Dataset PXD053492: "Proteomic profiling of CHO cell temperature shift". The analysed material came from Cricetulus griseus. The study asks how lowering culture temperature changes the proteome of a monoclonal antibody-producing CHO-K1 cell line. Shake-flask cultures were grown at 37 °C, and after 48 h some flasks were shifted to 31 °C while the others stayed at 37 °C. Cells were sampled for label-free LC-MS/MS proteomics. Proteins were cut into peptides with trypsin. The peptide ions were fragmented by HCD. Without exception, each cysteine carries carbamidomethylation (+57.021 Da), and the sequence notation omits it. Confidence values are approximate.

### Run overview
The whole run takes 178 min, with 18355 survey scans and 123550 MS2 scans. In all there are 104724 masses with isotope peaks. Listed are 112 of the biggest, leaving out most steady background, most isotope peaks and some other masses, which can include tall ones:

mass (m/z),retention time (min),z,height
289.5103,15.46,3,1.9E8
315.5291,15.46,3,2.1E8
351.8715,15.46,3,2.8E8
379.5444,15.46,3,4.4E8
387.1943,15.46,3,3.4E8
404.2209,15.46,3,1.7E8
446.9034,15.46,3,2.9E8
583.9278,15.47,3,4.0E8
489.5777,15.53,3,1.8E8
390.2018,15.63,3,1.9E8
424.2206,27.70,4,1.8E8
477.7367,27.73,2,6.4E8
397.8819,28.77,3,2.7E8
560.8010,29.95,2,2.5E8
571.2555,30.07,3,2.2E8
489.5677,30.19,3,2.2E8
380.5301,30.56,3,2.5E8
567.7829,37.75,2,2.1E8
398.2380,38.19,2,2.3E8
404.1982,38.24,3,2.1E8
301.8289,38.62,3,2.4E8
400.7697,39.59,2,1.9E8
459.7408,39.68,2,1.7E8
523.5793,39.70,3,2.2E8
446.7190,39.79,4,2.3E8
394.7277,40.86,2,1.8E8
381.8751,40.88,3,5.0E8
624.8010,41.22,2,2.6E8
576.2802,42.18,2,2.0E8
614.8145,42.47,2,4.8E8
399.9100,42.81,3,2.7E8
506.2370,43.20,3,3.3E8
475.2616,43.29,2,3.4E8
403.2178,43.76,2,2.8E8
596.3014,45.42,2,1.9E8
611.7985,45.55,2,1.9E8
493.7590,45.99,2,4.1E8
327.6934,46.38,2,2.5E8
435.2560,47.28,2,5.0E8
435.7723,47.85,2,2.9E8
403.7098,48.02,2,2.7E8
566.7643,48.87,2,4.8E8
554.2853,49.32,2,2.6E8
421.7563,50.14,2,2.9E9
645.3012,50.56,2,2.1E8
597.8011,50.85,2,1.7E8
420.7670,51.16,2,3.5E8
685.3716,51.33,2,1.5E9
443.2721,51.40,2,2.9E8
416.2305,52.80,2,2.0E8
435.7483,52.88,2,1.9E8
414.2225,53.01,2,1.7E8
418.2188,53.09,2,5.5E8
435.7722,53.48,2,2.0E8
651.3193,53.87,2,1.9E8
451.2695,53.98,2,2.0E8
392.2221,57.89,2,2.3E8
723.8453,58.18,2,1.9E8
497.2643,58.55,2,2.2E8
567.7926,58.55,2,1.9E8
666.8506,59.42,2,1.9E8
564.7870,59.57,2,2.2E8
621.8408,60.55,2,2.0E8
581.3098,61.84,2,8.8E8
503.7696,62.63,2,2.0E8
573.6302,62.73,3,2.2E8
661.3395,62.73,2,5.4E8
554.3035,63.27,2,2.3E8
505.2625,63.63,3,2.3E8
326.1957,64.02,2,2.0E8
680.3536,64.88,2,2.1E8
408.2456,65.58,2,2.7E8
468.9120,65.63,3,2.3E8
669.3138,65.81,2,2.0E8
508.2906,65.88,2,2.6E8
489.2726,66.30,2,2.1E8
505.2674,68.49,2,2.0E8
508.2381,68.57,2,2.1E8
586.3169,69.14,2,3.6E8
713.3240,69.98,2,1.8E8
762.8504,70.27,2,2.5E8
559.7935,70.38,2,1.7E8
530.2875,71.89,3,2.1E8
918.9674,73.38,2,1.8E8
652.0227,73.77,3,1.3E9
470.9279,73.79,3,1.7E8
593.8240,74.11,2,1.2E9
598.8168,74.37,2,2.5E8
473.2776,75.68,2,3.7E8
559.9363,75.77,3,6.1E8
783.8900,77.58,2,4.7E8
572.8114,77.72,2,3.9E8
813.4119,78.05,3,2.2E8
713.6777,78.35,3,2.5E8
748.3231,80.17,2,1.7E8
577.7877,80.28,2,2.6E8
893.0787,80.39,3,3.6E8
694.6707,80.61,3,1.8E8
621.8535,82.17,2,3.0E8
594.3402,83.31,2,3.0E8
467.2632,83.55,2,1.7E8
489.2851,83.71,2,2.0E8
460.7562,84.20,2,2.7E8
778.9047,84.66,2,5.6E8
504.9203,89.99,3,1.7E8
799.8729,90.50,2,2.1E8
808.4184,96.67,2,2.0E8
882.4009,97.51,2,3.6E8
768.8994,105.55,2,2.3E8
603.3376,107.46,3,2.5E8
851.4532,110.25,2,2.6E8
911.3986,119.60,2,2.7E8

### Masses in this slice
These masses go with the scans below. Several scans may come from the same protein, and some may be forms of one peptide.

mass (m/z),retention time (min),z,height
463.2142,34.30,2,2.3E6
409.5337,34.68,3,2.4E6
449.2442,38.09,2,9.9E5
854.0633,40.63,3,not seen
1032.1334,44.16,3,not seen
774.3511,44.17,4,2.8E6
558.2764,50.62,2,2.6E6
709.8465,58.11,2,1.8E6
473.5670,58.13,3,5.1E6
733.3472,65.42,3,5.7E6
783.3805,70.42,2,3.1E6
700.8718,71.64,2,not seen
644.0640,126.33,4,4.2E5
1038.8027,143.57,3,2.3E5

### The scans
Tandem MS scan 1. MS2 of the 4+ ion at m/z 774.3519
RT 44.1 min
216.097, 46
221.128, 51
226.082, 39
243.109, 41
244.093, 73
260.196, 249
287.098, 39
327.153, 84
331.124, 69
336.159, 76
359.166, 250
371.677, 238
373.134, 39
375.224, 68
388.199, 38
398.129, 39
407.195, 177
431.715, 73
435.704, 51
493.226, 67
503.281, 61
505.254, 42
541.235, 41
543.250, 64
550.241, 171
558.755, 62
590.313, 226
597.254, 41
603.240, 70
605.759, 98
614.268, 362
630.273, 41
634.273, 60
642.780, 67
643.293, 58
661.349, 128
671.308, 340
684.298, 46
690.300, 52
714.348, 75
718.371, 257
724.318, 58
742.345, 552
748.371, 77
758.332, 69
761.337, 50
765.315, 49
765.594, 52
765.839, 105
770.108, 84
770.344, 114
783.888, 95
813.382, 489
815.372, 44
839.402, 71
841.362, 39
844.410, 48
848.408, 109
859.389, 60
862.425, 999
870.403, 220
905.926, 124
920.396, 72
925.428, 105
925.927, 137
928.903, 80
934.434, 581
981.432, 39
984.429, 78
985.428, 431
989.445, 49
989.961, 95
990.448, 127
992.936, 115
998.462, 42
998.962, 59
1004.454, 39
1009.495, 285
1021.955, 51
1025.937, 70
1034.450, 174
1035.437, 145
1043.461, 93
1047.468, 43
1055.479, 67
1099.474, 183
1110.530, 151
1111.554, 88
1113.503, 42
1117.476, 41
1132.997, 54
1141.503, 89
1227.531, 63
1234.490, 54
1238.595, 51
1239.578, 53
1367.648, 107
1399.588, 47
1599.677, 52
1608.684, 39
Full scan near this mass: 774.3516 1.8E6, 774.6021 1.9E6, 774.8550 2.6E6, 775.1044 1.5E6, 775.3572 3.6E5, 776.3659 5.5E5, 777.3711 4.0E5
Identified fragments:
* 260.196 = y2 +IK
* 375.224 = y3 +D
* 503.281 = y4 +Q
* 590.313 = y5 +S
* 661.349 = y6 +A
* 718.371 = y7 +G
* 388.199 = y8^2 +G
* 862.425 = y9 +S
* 431.715 = y9^2
* 1009.495 = y10 +F
* 505.254 = y10^2
* 1110.530 = y11 +T
* 1238.595 = y12 +Q
* 1367.648 = y13 +E
* 748.371 = y14^2 +K
* 783.888 = y15^2 +A
* 848.408 = y16^2 +E
* 905.926 = y17^2 +D
* 934.434 = y18^2 +G
* 998.462 = y19^2 +Q
* 1055.479 = y20^2 +N
* 1141.503 = y22^2 +GD
* 761.337 = y22^3
* 359.166 = b3 +DSR
* 543.250 = b5 +PS
* 671.308 = b6 +Q
* 336.159 = b6^2
* 742.345 = b7 +A
* 371.677 = b7^2
* 813.382 = b8 +A
* 407.195 = b8^2
* 870.403 = b9 +G
* 435.704 = b9^2
* 985.428 = b10 +D
* 1099.474 = b11 +N
* 550.241 = b11^2
* 1227.531 = b12 +Q
* 614.268 = b12^2
* 642.780 = b13^2 +G
* 1399.588 = b14 +D
* 928.903 = b18^2
* 992.936 = b19^2 +Q
* 1043.461 = b20^2 +T
* 844.410 = y9-H2O
* 839.402 = y16-H2O^2
* 925.428 = y18-H2O^2
* 925.927 = y18-NH3^2
* 989.961 = y19-NH3^2
* 1132.997 = y22-NH3^2
* 327.153 = b6-H2O^2
* 541.235 = b11-H2O^2
* 605.759 = b12-NH3^2
* 634.273 = b13-NH3^2
* 920.396 = b18-NH3^2
* 1034.450 = b20-H2O^2
* 714.348 = a7
* 216.097 = int SQ
* 243.109 = int NQ
* 244.093 = int QD
* 287.098 = int GDN
* 331.124 = int SQD
* 373.134 = int GDEA
* 998.962 = y19^2 isotope
Best candidate: DSRPSQAAGDNQGDEAKEQTFSGGASQDIK (0.99)

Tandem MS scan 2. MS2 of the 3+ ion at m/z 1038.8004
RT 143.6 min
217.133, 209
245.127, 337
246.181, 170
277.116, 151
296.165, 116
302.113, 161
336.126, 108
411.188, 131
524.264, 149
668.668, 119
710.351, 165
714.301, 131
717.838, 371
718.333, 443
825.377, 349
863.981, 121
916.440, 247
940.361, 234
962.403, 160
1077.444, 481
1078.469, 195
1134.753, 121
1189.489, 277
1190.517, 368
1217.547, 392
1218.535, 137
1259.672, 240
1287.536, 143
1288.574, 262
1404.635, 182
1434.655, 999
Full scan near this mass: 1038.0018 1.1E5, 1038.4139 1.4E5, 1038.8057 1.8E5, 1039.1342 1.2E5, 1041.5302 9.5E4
Identified fragments:
* 246.181 = y2 +VK
* 1077.444 = y9
* 1434.655 = y12 +PFL
* 717.838 = y12^2
* 916.440 = b8
* 1217.547 = b10 +WD
* 411.188 = int PPTD
* 710.351 = int PPTDLW
* 718.333 = y12^2 isotope
Best candidate: YTQPPTDLWDWFEPFLDDEEDLDVK picked at isotope +1 (0.60)

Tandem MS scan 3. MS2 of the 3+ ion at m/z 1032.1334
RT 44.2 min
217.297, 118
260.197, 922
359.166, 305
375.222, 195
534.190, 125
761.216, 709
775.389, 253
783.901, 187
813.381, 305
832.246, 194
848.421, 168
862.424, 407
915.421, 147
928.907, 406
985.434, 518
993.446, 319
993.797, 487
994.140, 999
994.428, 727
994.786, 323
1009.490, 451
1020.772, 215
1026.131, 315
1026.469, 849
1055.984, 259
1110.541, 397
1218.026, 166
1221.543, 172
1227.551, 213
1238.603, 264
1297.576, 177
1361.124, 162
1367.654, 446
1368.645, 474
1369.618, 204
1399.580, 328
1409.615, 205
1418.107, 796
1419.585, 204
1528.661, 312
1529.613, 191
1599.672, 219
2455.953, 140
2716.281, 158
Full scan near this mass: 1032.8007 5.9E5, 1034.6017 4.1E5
The same neutral mass as scan 1, at another charge and at about the same time. Shared peaks include scan 1's y3, y9, y10, y11, y12, y13, y15^2 and y16^2.
Identified fragments:
* 260.197 = y2 +IK
* 375.222 = y3 +D
* 775.389 = y8
* 862.424 = y9 +S
* 1009.490 = y10 +F
* 1110.541 = y11 +T
* 1238.603 = y12 +Q
* 1367.654 = y13 +E
* 783.901 = y15^2 +AK
* 848.421 = y16^2 +E
* 1368.645 = y27^2
* 993.797 = y29^3 +SR
* 359.166 = b3 +DSR
* 813.381 = b8
* 985.434 = b10 +GD
* 1227.551 = b12 +NQ
* 1399.580 = b14 +GD
* 1599.672 = b16 +EA
* 928.907 = b18^2 +KE
* 1418.107 = b28^2
* 1409.615 = b28-NH3^2
* 1026.131 = parent-H2O^3
* 1026.469 = parent-NH3^3
* 994.140 = y29^3 isotope
Best candidate: DSRPSQAAGDNQGDEAKEQTFSGGASQDIK (0.99)

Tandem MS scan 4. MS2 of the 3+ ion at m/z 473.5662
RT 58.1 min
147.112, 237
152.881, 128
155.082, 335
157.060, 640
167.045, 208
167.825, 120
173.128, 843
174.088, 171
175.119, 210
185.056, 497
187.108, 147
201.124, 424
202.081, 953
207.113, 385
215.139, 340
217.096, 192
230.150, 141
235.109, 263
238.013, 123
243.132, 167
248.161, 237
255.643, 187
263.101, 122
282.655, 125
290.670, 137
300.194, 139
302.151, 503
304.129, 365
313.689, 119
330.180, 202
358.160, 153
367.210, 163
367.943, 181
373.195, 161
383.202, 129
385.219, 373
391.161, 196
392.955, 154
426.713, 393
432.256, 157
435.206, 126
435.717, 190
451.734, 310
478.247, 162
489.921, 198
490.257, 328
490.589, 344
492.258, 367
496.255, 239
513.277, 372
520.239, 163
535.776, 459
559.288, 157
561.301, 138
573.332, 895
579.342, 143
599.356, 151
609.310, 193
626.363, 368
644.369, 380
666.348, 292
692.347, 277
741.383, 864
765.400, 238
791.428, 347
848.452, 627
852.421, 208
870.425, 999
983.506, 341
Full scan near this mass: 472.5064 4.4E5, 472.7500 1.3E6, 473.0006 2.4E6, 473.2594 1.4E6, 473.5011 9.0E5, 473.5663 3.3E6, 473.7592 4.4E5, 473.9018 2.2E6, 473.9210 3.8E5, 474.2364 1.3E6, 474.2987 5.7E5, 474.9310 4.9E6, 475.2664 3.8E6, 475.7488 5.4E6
Identified fragments:
* 147.112 = y1 +K
* 248.161 = y2 +T
* 385.219 = y3 +H
* 513.277 = y4 +Q
* 626.363 = y5 +I
* 313.689 = y5^2
* 741.383 = y6 +D
* 870.425 = y7 +E
* 435.717 = y7^2
* 983.506 = y8 +L
* 492.258 = y8^2
* 535.776 = y9^2 +S
* 609.310 = y10^2 +F
* 202.081 = b2 +SN
* 230.150 = y2-H2O
* 367.210 = y3-H2O
* 496.255 = y4-NH3
* 852.421 = y7-H2O
* 426.713 = y7-H2O^2
* 185.056 = b2-NH3
* 174.088 = a2
* 358.160 = int LED
Best candidate: SNFSLEDIQHTK (0.99)

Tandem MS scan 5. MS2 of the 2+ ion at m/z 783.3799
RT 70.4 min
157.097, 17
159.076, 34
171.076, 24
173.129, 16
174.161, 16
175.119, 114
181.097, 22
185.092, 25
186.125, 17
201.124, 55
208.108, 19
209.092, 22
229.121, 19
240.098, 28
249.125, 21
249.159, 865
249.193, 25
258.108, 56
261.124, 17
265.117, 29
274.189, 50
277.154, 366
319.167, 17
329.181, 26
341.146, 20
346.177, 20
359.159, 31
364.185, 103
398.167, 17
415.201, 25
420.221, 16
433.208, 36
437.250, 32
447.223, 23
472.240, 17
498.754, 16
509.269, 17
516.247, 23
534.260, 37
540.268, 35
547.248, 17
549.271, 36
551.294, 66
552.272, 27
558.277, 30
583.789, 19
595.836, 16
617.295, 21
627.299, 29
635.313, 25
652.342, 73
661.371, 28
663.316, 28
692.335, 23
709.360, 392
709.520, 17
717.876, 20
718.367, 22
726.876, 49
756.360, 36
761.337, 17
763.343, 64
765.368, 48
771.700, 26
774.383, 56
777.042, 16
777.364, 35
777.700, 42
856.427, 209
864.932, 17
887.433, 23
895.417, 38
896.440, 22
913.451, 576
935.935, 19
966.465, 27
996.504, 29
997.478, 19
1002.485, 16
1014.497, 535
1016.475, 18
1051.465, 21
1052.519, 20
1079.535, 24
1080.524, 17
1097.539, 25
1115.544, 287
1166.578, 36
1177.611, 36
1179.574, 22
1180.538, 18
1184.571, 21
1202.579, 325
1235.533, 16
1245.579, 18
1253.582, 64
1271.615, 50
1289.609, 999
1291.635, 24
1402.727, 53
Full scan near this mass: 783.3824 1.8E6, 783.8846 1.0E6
Identified fragments:
* 175.119 = y1 +R
* 274.189 = y2 +V
* 437.250 = y3 +Y
* 551.294 = y4 +N
* 652.342 = y5 +T
* 709.360 = y6 +G
* 856.427 = y7 +F
* 913.451 = y8 +G
* 1014.497 = y9 +T
* 1115.544 = y10 +T
* 558.277 = y10^2
* 1202.579 = y11 +S
* 1289.609 = y12 +S
* 277.154 = b2 +YL
* 364.185 = b3 +S
* 552.272 = b5 +ST
* 420.221 = y3-NH3
* 498.754 = y9-H2O^2
* 1097.539 = y10-H2O
* 549.271 = y10-H2O^2
* 1184.571 = y11-H2O
* 1271.615 = y12-H2O
* 346.177 = b3-H2O
* 433.208 = b4-H2O
* 534.260 = b5-H2O
* 249.159 = a2
* 774.383 = parent-H2O^2
* 159.076 = int TG
* 173.129 = int LS-CO
* 201.124 = int LS
Best candidate: YLSSTTGFGTNYVR (0.99)

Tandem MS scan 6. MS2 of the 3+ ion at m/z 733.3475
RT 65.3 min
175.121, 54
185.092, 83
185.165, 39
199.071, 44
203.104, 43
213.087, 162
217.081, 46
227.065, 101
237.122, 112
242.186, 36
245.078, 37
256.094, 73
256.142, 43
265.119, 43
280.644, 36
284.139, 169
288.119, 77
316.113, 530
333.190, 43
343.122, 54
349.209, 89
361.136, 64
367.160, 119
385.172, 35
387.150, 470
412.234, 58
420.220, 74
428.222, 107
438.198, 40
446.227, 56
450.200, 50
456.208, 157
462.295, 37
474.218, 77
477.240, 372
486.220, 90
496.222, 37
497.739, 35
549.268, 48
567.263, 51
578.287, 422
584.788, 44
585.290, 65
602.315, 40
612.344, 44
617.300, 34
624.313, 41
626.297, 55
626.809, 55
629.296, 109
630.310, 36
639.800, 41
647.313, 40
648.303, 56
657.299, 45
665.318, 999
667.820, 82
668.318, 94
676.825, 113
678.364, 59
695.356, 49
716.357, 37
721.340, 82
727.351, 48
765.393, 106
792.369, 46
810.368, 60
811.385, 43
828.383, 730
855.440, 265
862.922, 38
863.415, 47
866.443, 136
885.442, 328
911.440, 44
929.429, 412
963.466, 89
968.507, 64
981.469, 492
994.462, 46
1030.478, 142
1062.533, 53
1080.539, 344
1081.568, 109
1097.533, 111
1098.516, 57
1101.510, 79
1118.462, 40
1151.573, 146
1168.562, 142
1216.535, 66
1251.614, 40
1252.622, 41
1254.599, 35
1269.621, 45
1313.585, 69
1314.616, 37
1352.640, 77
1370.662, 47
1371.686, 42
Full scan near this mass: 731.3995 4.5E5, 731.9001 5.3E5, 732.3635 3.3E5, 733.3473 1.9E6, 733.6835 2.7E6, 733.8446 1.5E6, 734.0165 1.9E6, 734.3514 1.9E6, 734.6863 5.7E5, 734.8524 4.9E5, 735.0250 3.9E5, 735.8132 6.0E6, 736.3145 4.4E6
Identified fragments:
* 175.121 = y1 +R
* 333.190 = y3 +AS
* 420.220 = y4 +S
* 477.240 = y5 +G
* 578.287 = y6 +T
* 665.318 = y7 +S
* 828.383 = y8 +Y
* 929.429 = y9 +T
* 1030.478 = y10 +T
* 1101.510 = y11 +A
* 1216.535 = y12 +D
* 1313.585 = y13 +P
* 657.299 = y13^2
* 862.922 = y16^2 +KPW
* 361.136 = b4
* 474.218 = b5 +L
* 602.315 = b6 +K
* 885.442 = b8 +PW
* 1097.533 = b10 +PD
* 549.268 = b10^2
* 1168.562 = b11 +A
* 584.788 = b11^2
* 1269.621 = b12 +T
* 1370.662 = b13 +T
* 280.644 = y6-H2O^2
* 647.313 = y7-H2O
* 648.303 = y7-NH3
* 810.368 = y8-H2O
* 256.094 = b3-H2O
* 343.122 = b4-H2O
* 456.208 = b5-H2O
* 585.290 = b6-NH3
* 1251.614 = b12-H2O
* 626.297 = b12-H2O^2
* 1352.640 = b13-H2O
* 676.825 = b13-H2O^2
* 446.227 = a5
* 727.351 = parent-H2O^3
* 185.092 = int PD-CO
* 199.071 = int SE-H2O
* 203.104 = int TT
* 213.087 = int PD
* 217.081 = int SE
* 237.122 = int TY-CO
* 242.186 = int LK
* 256.142 = int PW-CO
* 265.119 = int TY
* 284.139 = int PW
* 288.119 = int DAT
* 385.172 = int PDAT
* 412.234 = int KPW
* 486.220 = int PDATT
* 496.222 = int PWPD
* 1252.622 = b12-H2O isotope
Best candidate: GSESLKPWPDATTYSTGSASR (0.99)

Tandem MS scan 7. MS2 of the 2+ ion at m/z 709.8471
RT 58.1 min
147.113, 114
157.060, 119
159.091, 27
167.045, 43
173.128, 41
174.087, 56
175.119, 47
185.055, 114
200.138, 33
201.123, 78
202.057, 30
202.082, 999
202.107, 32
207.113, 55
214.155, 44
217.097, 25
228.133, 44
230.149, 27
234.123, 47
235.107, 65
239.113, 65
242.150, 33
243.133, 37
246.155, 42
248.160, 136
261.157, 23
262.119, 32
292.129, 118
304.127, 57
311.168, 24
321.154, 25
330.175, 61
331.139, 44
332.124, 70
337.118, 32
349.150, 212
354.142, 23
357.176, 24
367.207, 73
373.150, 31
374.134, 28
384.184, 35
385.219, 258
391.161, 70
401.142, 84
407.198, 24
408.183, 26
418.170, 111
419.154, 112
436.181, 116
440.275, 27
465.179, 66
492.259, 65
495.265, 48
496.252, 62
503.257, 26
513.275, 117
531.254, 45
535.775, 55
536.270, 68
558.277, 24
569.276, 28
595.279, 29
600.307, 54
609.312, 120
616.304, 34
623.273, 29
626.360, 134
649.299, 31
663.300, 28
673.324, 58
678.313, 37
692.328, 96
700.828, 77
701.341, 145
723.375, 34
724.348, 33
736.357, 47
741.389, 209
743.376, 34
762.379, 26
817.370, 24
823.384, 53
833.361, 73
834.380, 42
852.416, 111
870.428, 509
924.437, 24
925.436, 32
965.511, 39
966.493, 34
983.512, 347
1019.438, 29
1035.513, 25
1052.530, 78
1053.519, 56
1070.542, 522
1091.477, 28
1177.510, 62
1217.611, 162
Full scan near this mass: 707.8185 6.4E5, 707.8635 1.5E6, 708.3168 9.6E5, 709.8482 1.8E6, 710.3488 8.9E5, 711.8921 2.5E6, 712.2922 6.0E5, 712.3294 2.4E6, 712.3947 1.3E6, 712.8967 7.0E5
The same neutral mass as scan 4, in a different charge state and at about the same time. Shared peaks include that scan's y4, y5, y6, y7, y8, y8^2, y9^2 and y10^2.
Identified fragments:
* 147.113 = y1 +K
* 248.160 = y2 +T
* 385.219 = y3 +H
* 513.275 = y4 +Q
* 626.360 = y5 +I
* 741.389 = y6 +D
* 870.428 = y7 +E
* 983.512 = y8 +L
* 492.259 = y8^2
* 1070.542 = y9 +S
* 535.775 = y9^2
* 1217.611 = y10 +F
* 609.312 = y10^2
* 202.082 = b2 +SN
* 349.150 = b3 +F
* 436.181 = b4 +S
* 678.313 = b6 +LE
* 230.149 = y2-H2O
* 367.207 = y3-H2O
* 495.265 = y4-H2O
* 496.252 = y4-NH3
* 723.375 = y6-H2O
* 852.416 = y7-H2O
* 965.511 = y8-H2O
* 966.493 = y8-NH3
* 1052.530 = y9-H2O
* 1053.519 = y9-NH3
* 600.307 = y10-H2O^2
* 185.055 = b2-NH3
* 331.139 = b3-H2O
* 332.124 = b3-NH3
* 418.170 = b4-H2O
* 419.154 = b4-NH3
* 531.254 = b5-H2O
* 174.087 = a2
* 321.154 = a3
* 701.341 = parent-NH3^2
* 173.128 = int SL-CO
* 201.123 = int SL
* 207.113 = int FS-CO
* 214.155 = int IQ-CO
* 217.097 = int FS-H2O
* 234.123 = int NF-CO
* 235.107 = int FS
* 239.113 = int HT
* 242.150 = int IQ
* 243.133 = int LE
* 262.119 = int NF
* 357.176 = int DIQ
Best candidate: SNFSLEDIQHTK (0.99)

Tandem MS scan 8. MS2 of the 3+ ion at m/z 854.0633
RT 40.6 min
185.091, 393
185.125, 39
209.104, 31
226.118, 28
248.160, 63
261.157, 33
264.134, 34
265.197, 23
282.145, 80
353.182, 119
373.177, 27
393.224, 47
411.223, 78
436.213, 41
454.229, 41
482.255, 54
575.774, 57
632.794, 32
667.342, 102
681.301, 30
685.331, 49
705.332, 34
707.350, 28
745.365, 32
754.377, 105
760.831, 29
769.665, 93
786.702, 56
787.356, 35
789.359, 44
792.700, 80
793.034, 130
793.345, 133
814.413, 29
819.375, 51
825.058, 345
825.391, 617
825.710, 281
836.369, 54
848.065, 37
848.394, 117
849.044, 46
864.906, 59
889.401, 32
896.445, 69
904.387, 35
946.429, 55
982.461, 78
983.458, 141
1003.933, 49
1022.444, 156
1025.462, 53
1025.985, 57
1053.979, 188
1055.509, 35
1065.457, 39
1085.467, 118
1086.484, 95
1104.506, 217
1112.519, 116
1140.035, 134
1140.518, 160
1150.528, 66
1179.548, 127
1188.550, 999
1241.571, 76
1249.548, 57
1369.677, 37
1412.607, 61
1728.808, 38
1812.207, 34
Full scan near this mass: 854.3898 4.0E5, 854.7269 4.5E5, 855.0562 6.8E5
Identified fragments:
* 248.160 = y2 +TK
* 411.223 = y3 +Y
* 482.255 = y4 +A
* 667.342 = y7 +GGA
* 754.377 = y8 +S
* 896.445 = y10 +AA
* 1112.519 = y12 +ES
* 1241.571 = y13 +E
* 1369.677 = y14 +K
* 685.331 = y14^2
* 1728.808 = y18
* 864.906 = y18^2
* 946.429 = y19^2 +Y
* 1025.462 = y21^2 +SA
* 1053.979 = y22^2 +G
* 1104.506 = y23^2 +T
* 1140.035 = y24^2 +A
* 1188.550 = y25^2 +P
* 792.700 = y25^3
* 825.058 = y26^3 +P
* 185.091 = b2 +SP
* 282.145 = b3 +P
* 353.182 = b4 +A
* 454.229 = b5 +T
* 889.401 = b10
* 789.359 = b16^2
* 1179.548 = y25-H2O^2
* 264.134 = b3-H2O
* 436.213 = b5-H2O
* 848.065 = parent-H2O^3
* 848.394 = parent-NH3^3
* 793.034 = y25^3 isotope
* 825.391 = y26^3 isotope
Best candidate: SPPATGSAYGSSQKEESAASGGAAYTK (0.99)

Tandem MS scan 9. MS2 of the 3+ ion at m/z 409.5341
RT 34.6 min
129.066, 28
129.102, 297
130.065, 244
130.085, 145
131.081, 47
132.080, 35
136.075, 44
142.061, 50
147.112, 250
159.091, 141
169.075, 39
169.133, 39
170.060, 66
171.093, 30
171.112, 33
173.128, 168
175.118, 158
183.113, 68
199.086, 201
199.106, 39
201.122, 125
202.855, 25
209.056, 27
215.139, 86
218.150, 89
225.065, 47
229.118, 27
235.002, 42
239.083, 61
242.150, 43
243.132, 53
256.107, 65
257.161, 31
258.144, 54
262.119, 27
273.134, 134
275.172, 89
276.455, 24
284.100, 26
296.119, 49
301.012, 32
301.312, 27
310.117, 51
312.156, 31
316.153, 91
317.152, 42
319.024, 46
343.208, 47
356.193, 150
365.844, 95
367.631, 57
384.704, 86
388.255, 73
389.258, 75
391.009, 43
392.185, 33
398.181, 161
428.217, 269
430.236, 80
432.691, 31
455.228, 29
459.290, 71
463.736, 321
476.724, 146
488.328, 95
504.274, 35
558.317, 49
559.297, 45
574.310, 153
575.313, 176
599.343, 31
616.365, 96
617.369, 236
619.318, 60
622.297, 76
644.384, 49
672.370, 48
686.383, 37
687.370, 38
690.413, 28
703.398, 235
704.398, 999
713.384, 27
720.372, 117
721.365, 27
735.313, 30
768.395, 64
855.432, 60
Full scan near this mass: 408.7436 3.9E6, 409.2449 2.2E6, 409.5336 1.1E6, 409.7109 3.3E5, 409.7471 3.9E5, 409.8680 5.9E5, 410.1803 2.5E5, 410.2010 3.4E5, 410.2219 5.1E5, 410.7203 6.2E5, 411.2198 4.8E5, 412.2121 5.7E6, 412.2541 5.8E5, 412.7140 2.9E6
Identified fragments:
* 147.112 = y1 +K
* 218.150 = y2 +A
* 459.290 = y4 +LQ
* 574.310 = y5 +D
* 356.193 = y6^2 +H
* 768.395 = y7 +G
* 384.704 = y7^2
* 855.432 = y8 +S
* 428.217 = y8^2
* 463.736 = y9^2 +A
* 129.102 = y1-H2O
* 130.085 = y1-NH3
* 201.122 = y2-NH3
* 455.228 = y9-NH3^2
* 284.100 = b2-NH3
* 432.691 = b8-NH3^2
* 273.134 = a2
* 159.091 = Imm-W
Best candidate: NWASGHDLQAK (0.99)

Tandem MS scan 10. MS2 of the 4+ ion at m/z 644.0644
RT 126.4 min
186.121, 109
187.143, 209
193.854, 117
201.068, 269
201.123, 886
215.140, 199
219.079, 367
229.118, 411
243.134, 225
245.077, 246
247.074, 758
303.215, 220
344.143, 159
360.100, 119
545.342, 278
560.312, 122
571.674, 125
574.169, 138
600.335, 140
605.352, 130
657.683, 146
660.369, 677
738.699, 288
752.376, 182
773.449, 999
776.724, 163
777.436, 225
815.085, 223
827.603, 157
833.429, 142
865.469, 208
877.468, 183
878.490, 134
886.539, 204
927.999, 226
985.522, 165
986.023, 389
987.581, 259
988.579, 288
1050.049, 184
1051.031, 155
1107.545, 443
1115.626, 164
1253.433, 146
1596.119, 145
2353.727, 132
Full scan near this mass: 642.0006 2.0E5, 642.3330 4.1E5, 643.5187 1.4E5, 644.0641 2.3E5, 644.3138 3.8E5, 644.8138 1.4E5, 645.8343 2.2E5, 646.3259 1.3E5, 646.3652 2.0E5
Identified fragments:
* 303.215 = y2 +KR
* 545.342 = y4 +LE
* 660.369 = y5 +D
* 773.449 = y6 +L
* 886.539 = y7 +L
* 987.581 = y8 +T
* 1115.626 = y9 +Q
* 777.436 = y12^2 +KFY
* 877.468 = y14^2 +AE
* 927.999 = y15^2 +T
* 985.522 = y16^2 +D
* 1050.049 = y17^2 +E
* 1107.545 = y18^2 +D
* 738.699 = y18^3
* 247.074 = b2 +MD
* 219.079 = a2
* 187.143 = int TL-CO
* 201.123 = int DI-CO
* 215.140 = int TL
* 229.118 = int DI
* 243.134 = int LE
* 245.077 = int DE
* 344.143 = int DID
* 360.100 = int DED
* 988.579 = y8 isotope
Best candidate: MDIDEDTAEKFYQTLLDLEKR (0.99)

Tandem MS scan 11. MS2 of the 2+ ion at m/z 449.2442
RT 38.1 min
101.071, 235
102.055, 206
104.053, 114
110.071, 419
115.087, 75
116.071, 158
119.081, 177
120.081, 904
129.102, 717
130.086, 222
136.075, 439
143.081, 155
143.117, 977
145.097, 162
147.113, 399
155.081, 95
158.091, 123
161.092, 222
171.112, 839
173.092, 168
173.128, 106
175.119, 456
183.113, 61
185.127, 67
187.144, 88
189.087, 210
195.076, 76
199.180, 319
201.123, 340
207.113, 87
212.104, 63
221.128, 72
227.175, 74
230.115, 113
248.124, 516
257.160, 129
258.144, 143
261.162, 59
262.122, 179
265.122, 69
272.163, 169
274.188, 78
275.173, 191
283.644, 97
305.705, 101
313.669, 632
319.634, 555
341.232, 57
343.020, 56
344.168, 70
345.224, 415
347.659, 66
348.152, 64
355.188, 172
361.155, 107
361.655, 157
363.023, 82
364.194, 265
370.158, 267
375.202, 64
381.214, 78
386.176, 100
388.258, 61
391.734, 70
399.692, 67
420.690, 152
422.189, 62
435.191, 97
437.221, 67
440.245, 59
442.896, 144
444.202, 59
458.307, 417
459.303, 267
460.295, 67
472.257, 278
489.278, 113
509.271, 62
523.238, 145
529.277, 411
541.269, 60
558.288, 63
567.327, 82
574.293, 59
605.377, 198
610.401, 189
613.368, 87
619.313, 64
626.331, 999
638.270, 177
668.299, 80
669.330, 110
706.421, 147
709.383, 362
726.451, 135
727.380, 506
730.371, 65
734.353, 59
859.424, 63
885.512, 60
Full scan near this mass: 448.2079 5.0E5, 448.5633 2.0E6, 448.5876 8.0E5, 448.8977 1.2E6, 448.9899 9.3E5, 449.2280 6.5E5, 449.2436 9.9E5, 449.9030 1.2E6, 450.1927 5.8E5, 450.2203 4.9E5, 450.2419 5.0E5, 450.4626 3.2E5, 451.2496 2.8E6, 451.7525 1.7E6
Identified fragments:
* 147.113 = y1 +K
* 375.202 = y3 +PM
* 472.257 = y4 +P
* 529.277 = y5 +G
* 626.331 = y6 +P
* 313.669 = y6^2
* 727.380 = y7 +T
* 364.194 = y7^2
* 171.112 = b2 +AV
* 272.163 = b3 +T
* 129.102 = y1-H2O
* 130.086 = y1-NH3
* 355.188 = y7-H2O^2
* 143.117 = a2
* 440.245 = parent-H2O^2
* 104.053 = Imm-M
Best candidate: AVTPGPPMK (0.99)
Probably mixed in: NRDHDTFLAVR (3+), giving y1 175.119, y2 274.188, y3 345.224, b3 386.176, y4 458.307, b4 523.238, y5 605.377, y6 706.421

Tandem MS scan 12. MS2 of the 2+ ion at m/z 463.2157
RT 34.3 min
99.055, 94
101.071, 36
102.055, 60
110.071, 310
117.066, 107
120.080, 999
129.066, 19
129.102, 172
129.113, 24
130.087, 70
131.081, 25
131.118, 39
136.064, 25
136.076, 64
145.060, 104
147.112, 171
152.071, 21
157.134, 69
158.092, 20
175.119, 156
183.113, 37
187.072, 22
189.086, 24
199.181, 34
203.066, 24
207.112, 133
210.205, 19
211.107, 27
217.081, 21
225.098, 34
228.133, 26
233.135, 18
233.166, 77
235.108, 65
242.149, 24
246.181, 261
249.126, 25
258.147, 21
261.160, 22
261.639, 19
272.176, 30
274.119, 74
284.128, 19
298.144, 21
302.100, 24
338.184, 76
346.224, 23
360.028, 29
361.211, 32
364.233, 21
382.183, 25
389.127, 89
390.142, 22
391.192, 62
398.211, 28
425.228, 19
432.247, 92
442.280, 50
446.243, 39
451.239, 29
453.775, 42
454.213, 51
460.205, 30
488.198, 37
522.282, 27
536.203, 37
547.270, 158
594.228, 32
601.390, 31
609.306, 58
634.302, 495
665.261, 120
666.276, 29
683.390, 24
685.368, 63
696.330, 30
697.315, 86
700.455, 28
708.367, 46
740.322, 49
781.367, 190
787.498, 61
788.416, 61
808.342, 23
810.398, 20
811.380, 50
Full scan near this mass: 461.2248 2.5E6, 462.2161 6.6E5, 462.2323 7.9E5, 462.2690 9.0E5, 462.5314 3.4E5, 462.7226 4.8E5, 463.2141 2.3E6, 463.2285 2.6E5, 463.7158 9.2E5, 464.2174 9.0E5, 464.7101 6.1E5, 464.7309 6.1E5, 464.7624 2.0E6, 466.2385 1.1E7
Identified fragments:
* 147.112 = y1 +K
* 246.181 = y2 +V
* 361.211 = y3 +D
* 432.247 = y4 +A
* 547.270 = y5 +D
* 634.302 = y6 +S
* 781.367 = y7 +F
* 391.192 = y7^2
* 145.060 = b2 +GS
* 129.102 = y1-H2O
* 130.087 = y1-NH3
* 382.183 = y7-H2O^2
* 274.119 = b3-H2O
* 117.066 = a2
* 454.213 = parent-H2O^2
* 187.072 = int DA
* 203.066 = int SD
* 207.112 = int SF-CO
* 235.108 = int SF
* 302.100 = int DAD
* 389.127 = int SDAD
* 120.080 = Imm-F
Best candidate: GSFSDADVK (0.99)

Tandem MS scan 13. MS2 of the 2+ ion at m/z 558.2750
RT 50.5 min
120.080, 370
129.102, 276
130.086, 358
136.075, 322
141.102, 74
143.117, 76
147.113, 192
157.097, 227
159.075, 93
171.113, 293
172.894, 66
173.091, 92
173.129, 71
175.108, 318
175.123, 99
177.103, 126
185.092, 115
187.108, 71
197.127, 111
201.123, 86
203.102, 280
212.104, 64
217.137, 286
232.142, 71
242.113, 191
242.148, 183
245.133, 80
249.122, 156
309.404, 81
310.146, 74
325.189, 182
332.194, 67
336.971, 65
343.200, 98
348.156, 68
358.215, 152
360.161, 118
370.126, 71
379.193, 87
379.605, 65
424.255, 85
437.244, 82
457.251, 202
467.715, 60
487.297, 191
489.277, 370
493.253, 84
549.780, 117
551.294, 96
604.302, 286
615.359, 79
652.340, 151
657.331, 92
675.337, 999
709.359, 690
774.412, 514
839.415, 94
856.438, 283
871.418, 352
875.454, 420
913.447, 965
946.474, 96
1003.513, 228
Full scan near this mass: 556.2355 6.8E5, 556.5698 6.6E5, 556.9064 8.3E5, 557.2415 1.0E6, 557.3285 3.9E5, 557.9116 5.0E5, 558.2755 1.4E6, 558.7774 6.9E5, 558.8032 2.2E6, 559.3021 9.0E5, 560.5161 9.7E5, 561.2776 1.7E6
Against scan 5, the neutral mass is about 450.21 Da lighter. The peaks in common include that scan's y3, y4, y5, y6, y7 and y8.
Identified fragments:
* 437.244 = y3 +YVR
* 551.294 = y4 +N
* 652.340 = y5 +T
* 709.359 = y6 +G
* 856.438 = y7 +F
* 913.447 = y8 +G
* 203.102 = b2 +TT
* 839.415 = y7-NH3
* 185.092 = b2-H2O
* 242.113 = b3-H2O
* 175.108 = a2
* 120.080 = Imm-F
* 136.075 = Imm-Y
Best candidate: TTGFGTNYVR (0.99)

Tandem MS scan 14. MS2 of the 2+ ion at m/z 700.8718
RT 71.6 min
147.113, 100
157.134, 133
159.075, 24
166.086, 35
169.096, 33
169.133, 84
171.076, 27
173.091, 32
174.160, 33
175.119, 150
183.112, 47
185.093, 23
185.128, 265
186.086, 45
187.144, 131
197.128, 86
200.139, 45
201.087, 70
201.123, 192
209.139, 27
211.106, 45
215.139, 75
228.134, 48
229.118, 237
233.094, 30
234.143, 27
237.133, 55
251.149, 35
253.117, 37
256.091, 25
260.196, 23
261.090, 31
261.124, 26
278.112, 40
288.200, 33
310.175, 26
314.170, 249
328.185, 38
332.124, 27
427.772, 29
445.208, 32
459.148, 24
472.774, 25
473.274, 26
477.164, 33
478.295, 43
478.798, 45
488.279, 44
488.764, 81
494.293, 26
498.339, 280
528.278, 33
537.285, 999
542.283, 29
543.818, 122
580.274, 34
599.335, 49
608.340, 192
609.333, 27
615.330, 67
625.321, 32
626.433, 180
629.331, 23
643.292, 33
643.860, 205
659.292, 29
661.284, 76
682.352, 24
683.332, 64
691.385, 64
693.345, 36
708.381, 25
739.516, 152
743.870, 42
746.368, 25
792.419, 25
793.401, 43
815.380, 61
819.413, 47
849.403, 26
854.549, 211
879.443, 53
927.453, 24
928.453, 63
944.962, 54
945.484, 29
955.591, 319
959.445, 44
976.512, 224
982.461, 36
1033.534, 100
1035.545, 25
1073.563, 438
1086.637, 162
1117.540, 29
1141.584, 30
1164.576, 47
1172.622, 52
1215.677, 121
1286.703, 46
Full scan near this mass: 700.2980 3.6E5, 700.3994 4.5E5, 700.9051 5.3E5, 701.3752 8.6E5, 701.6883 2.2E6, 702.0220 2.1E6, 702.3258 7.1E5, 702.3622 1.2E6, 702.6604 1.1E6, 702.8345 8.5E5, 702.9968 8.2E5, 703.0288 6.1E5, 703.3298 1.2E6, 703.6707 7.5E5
Identified fragments:
* 147.113 = y1 +K
* 580.274 = y5
* 792.419 = y7 +VI
* 879.443 = y8 +S
* 976.512 = y9 +P
* 488.764 = y9^2
* 1073.563 = y10 +P
* 537.285 = y10^2
* 1172.622 = y11 +V
* 229.118 = b2 +EV
* 328.185 = b3 +V
* 609.333 = b6 +PPS
* 708.381 = b7 +V
* 528.278 = y10-H2O^2
* 211.106 = b2-H2O
* 310.175 = b3-H2O
* 201.123 = a2
* 494.293 = int PPSVI
Best candidate: EVVPPSVIMSSQK (0.99)

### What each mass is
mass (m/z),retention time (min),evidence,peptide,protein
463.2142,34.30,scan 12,GSFSDADVK,Thrap3
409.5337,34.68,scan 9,NWASGHDLQAK,Ndufa7
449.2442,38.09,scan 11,AVTPGPPMK,Ndufa7
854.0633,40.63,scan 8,SPPATGSAYGSSQKEESAASGGAAYTK,Thrap3
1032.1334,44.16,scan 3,DSRPSQAAGDNQGDEAKEQTFSGGASQDIK,Thrap3
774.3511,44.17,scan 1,DSRPSQAAGDNQGDEAKEQTFSGGASQDIK,Thrap3
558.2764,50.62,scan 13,TTGFGTNYVR,Hsd17b7
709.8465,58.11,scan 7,SNFSLEDIQHTK,Hsd17b7
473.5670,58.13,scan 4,SNFSLEDIQHTK,Hsd17b7
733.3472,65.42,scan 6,GSESLKPWPDATTYSTGSASR,Thrap3
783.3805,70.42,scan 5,YLSSTTGFGTNYVR,Hsd17b7
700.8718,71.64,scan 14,EVVPPSVIMSSQK,Ndufa7
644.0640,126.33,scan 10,MDIDEDTAEKFYQTLLDLEKR,Hsd17b7
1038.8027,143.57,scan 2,YTQPPTDLWDWFEPFLDDEEDLDVK picked at isotope +1 (uncertain),"Prpf38b, if the peptide is right"

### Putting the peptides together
- Scans 1, 3, 6, 8 and 12: 4 peptides of Thyroid hormone receptor-associated protein 3 (Thrap3, A0A8C2LF43). These scans cover residues 186-236, 320-346 and 376-384 of its 952 residues.
- Scans 4, 5, 7, 10 and 13: 4 peptides of 3-keto-steroid reductase/17-beta-hydroxysteroid dehydrogenase 7 (Hsd17b7, A0A8C2LZB1). These scans cover residues 177-188, 285-298 and 302-322 of its 334 residues.
- Scans 9, 11 and 14: 3 peptides of NADH dehydrogenase [ubiquinone] 1 alpha subcomplex subunit 7 (Ndufa7, G3I5R3). These scans cover residues 13-23, 62-74 and 94-102 of its 113 residues.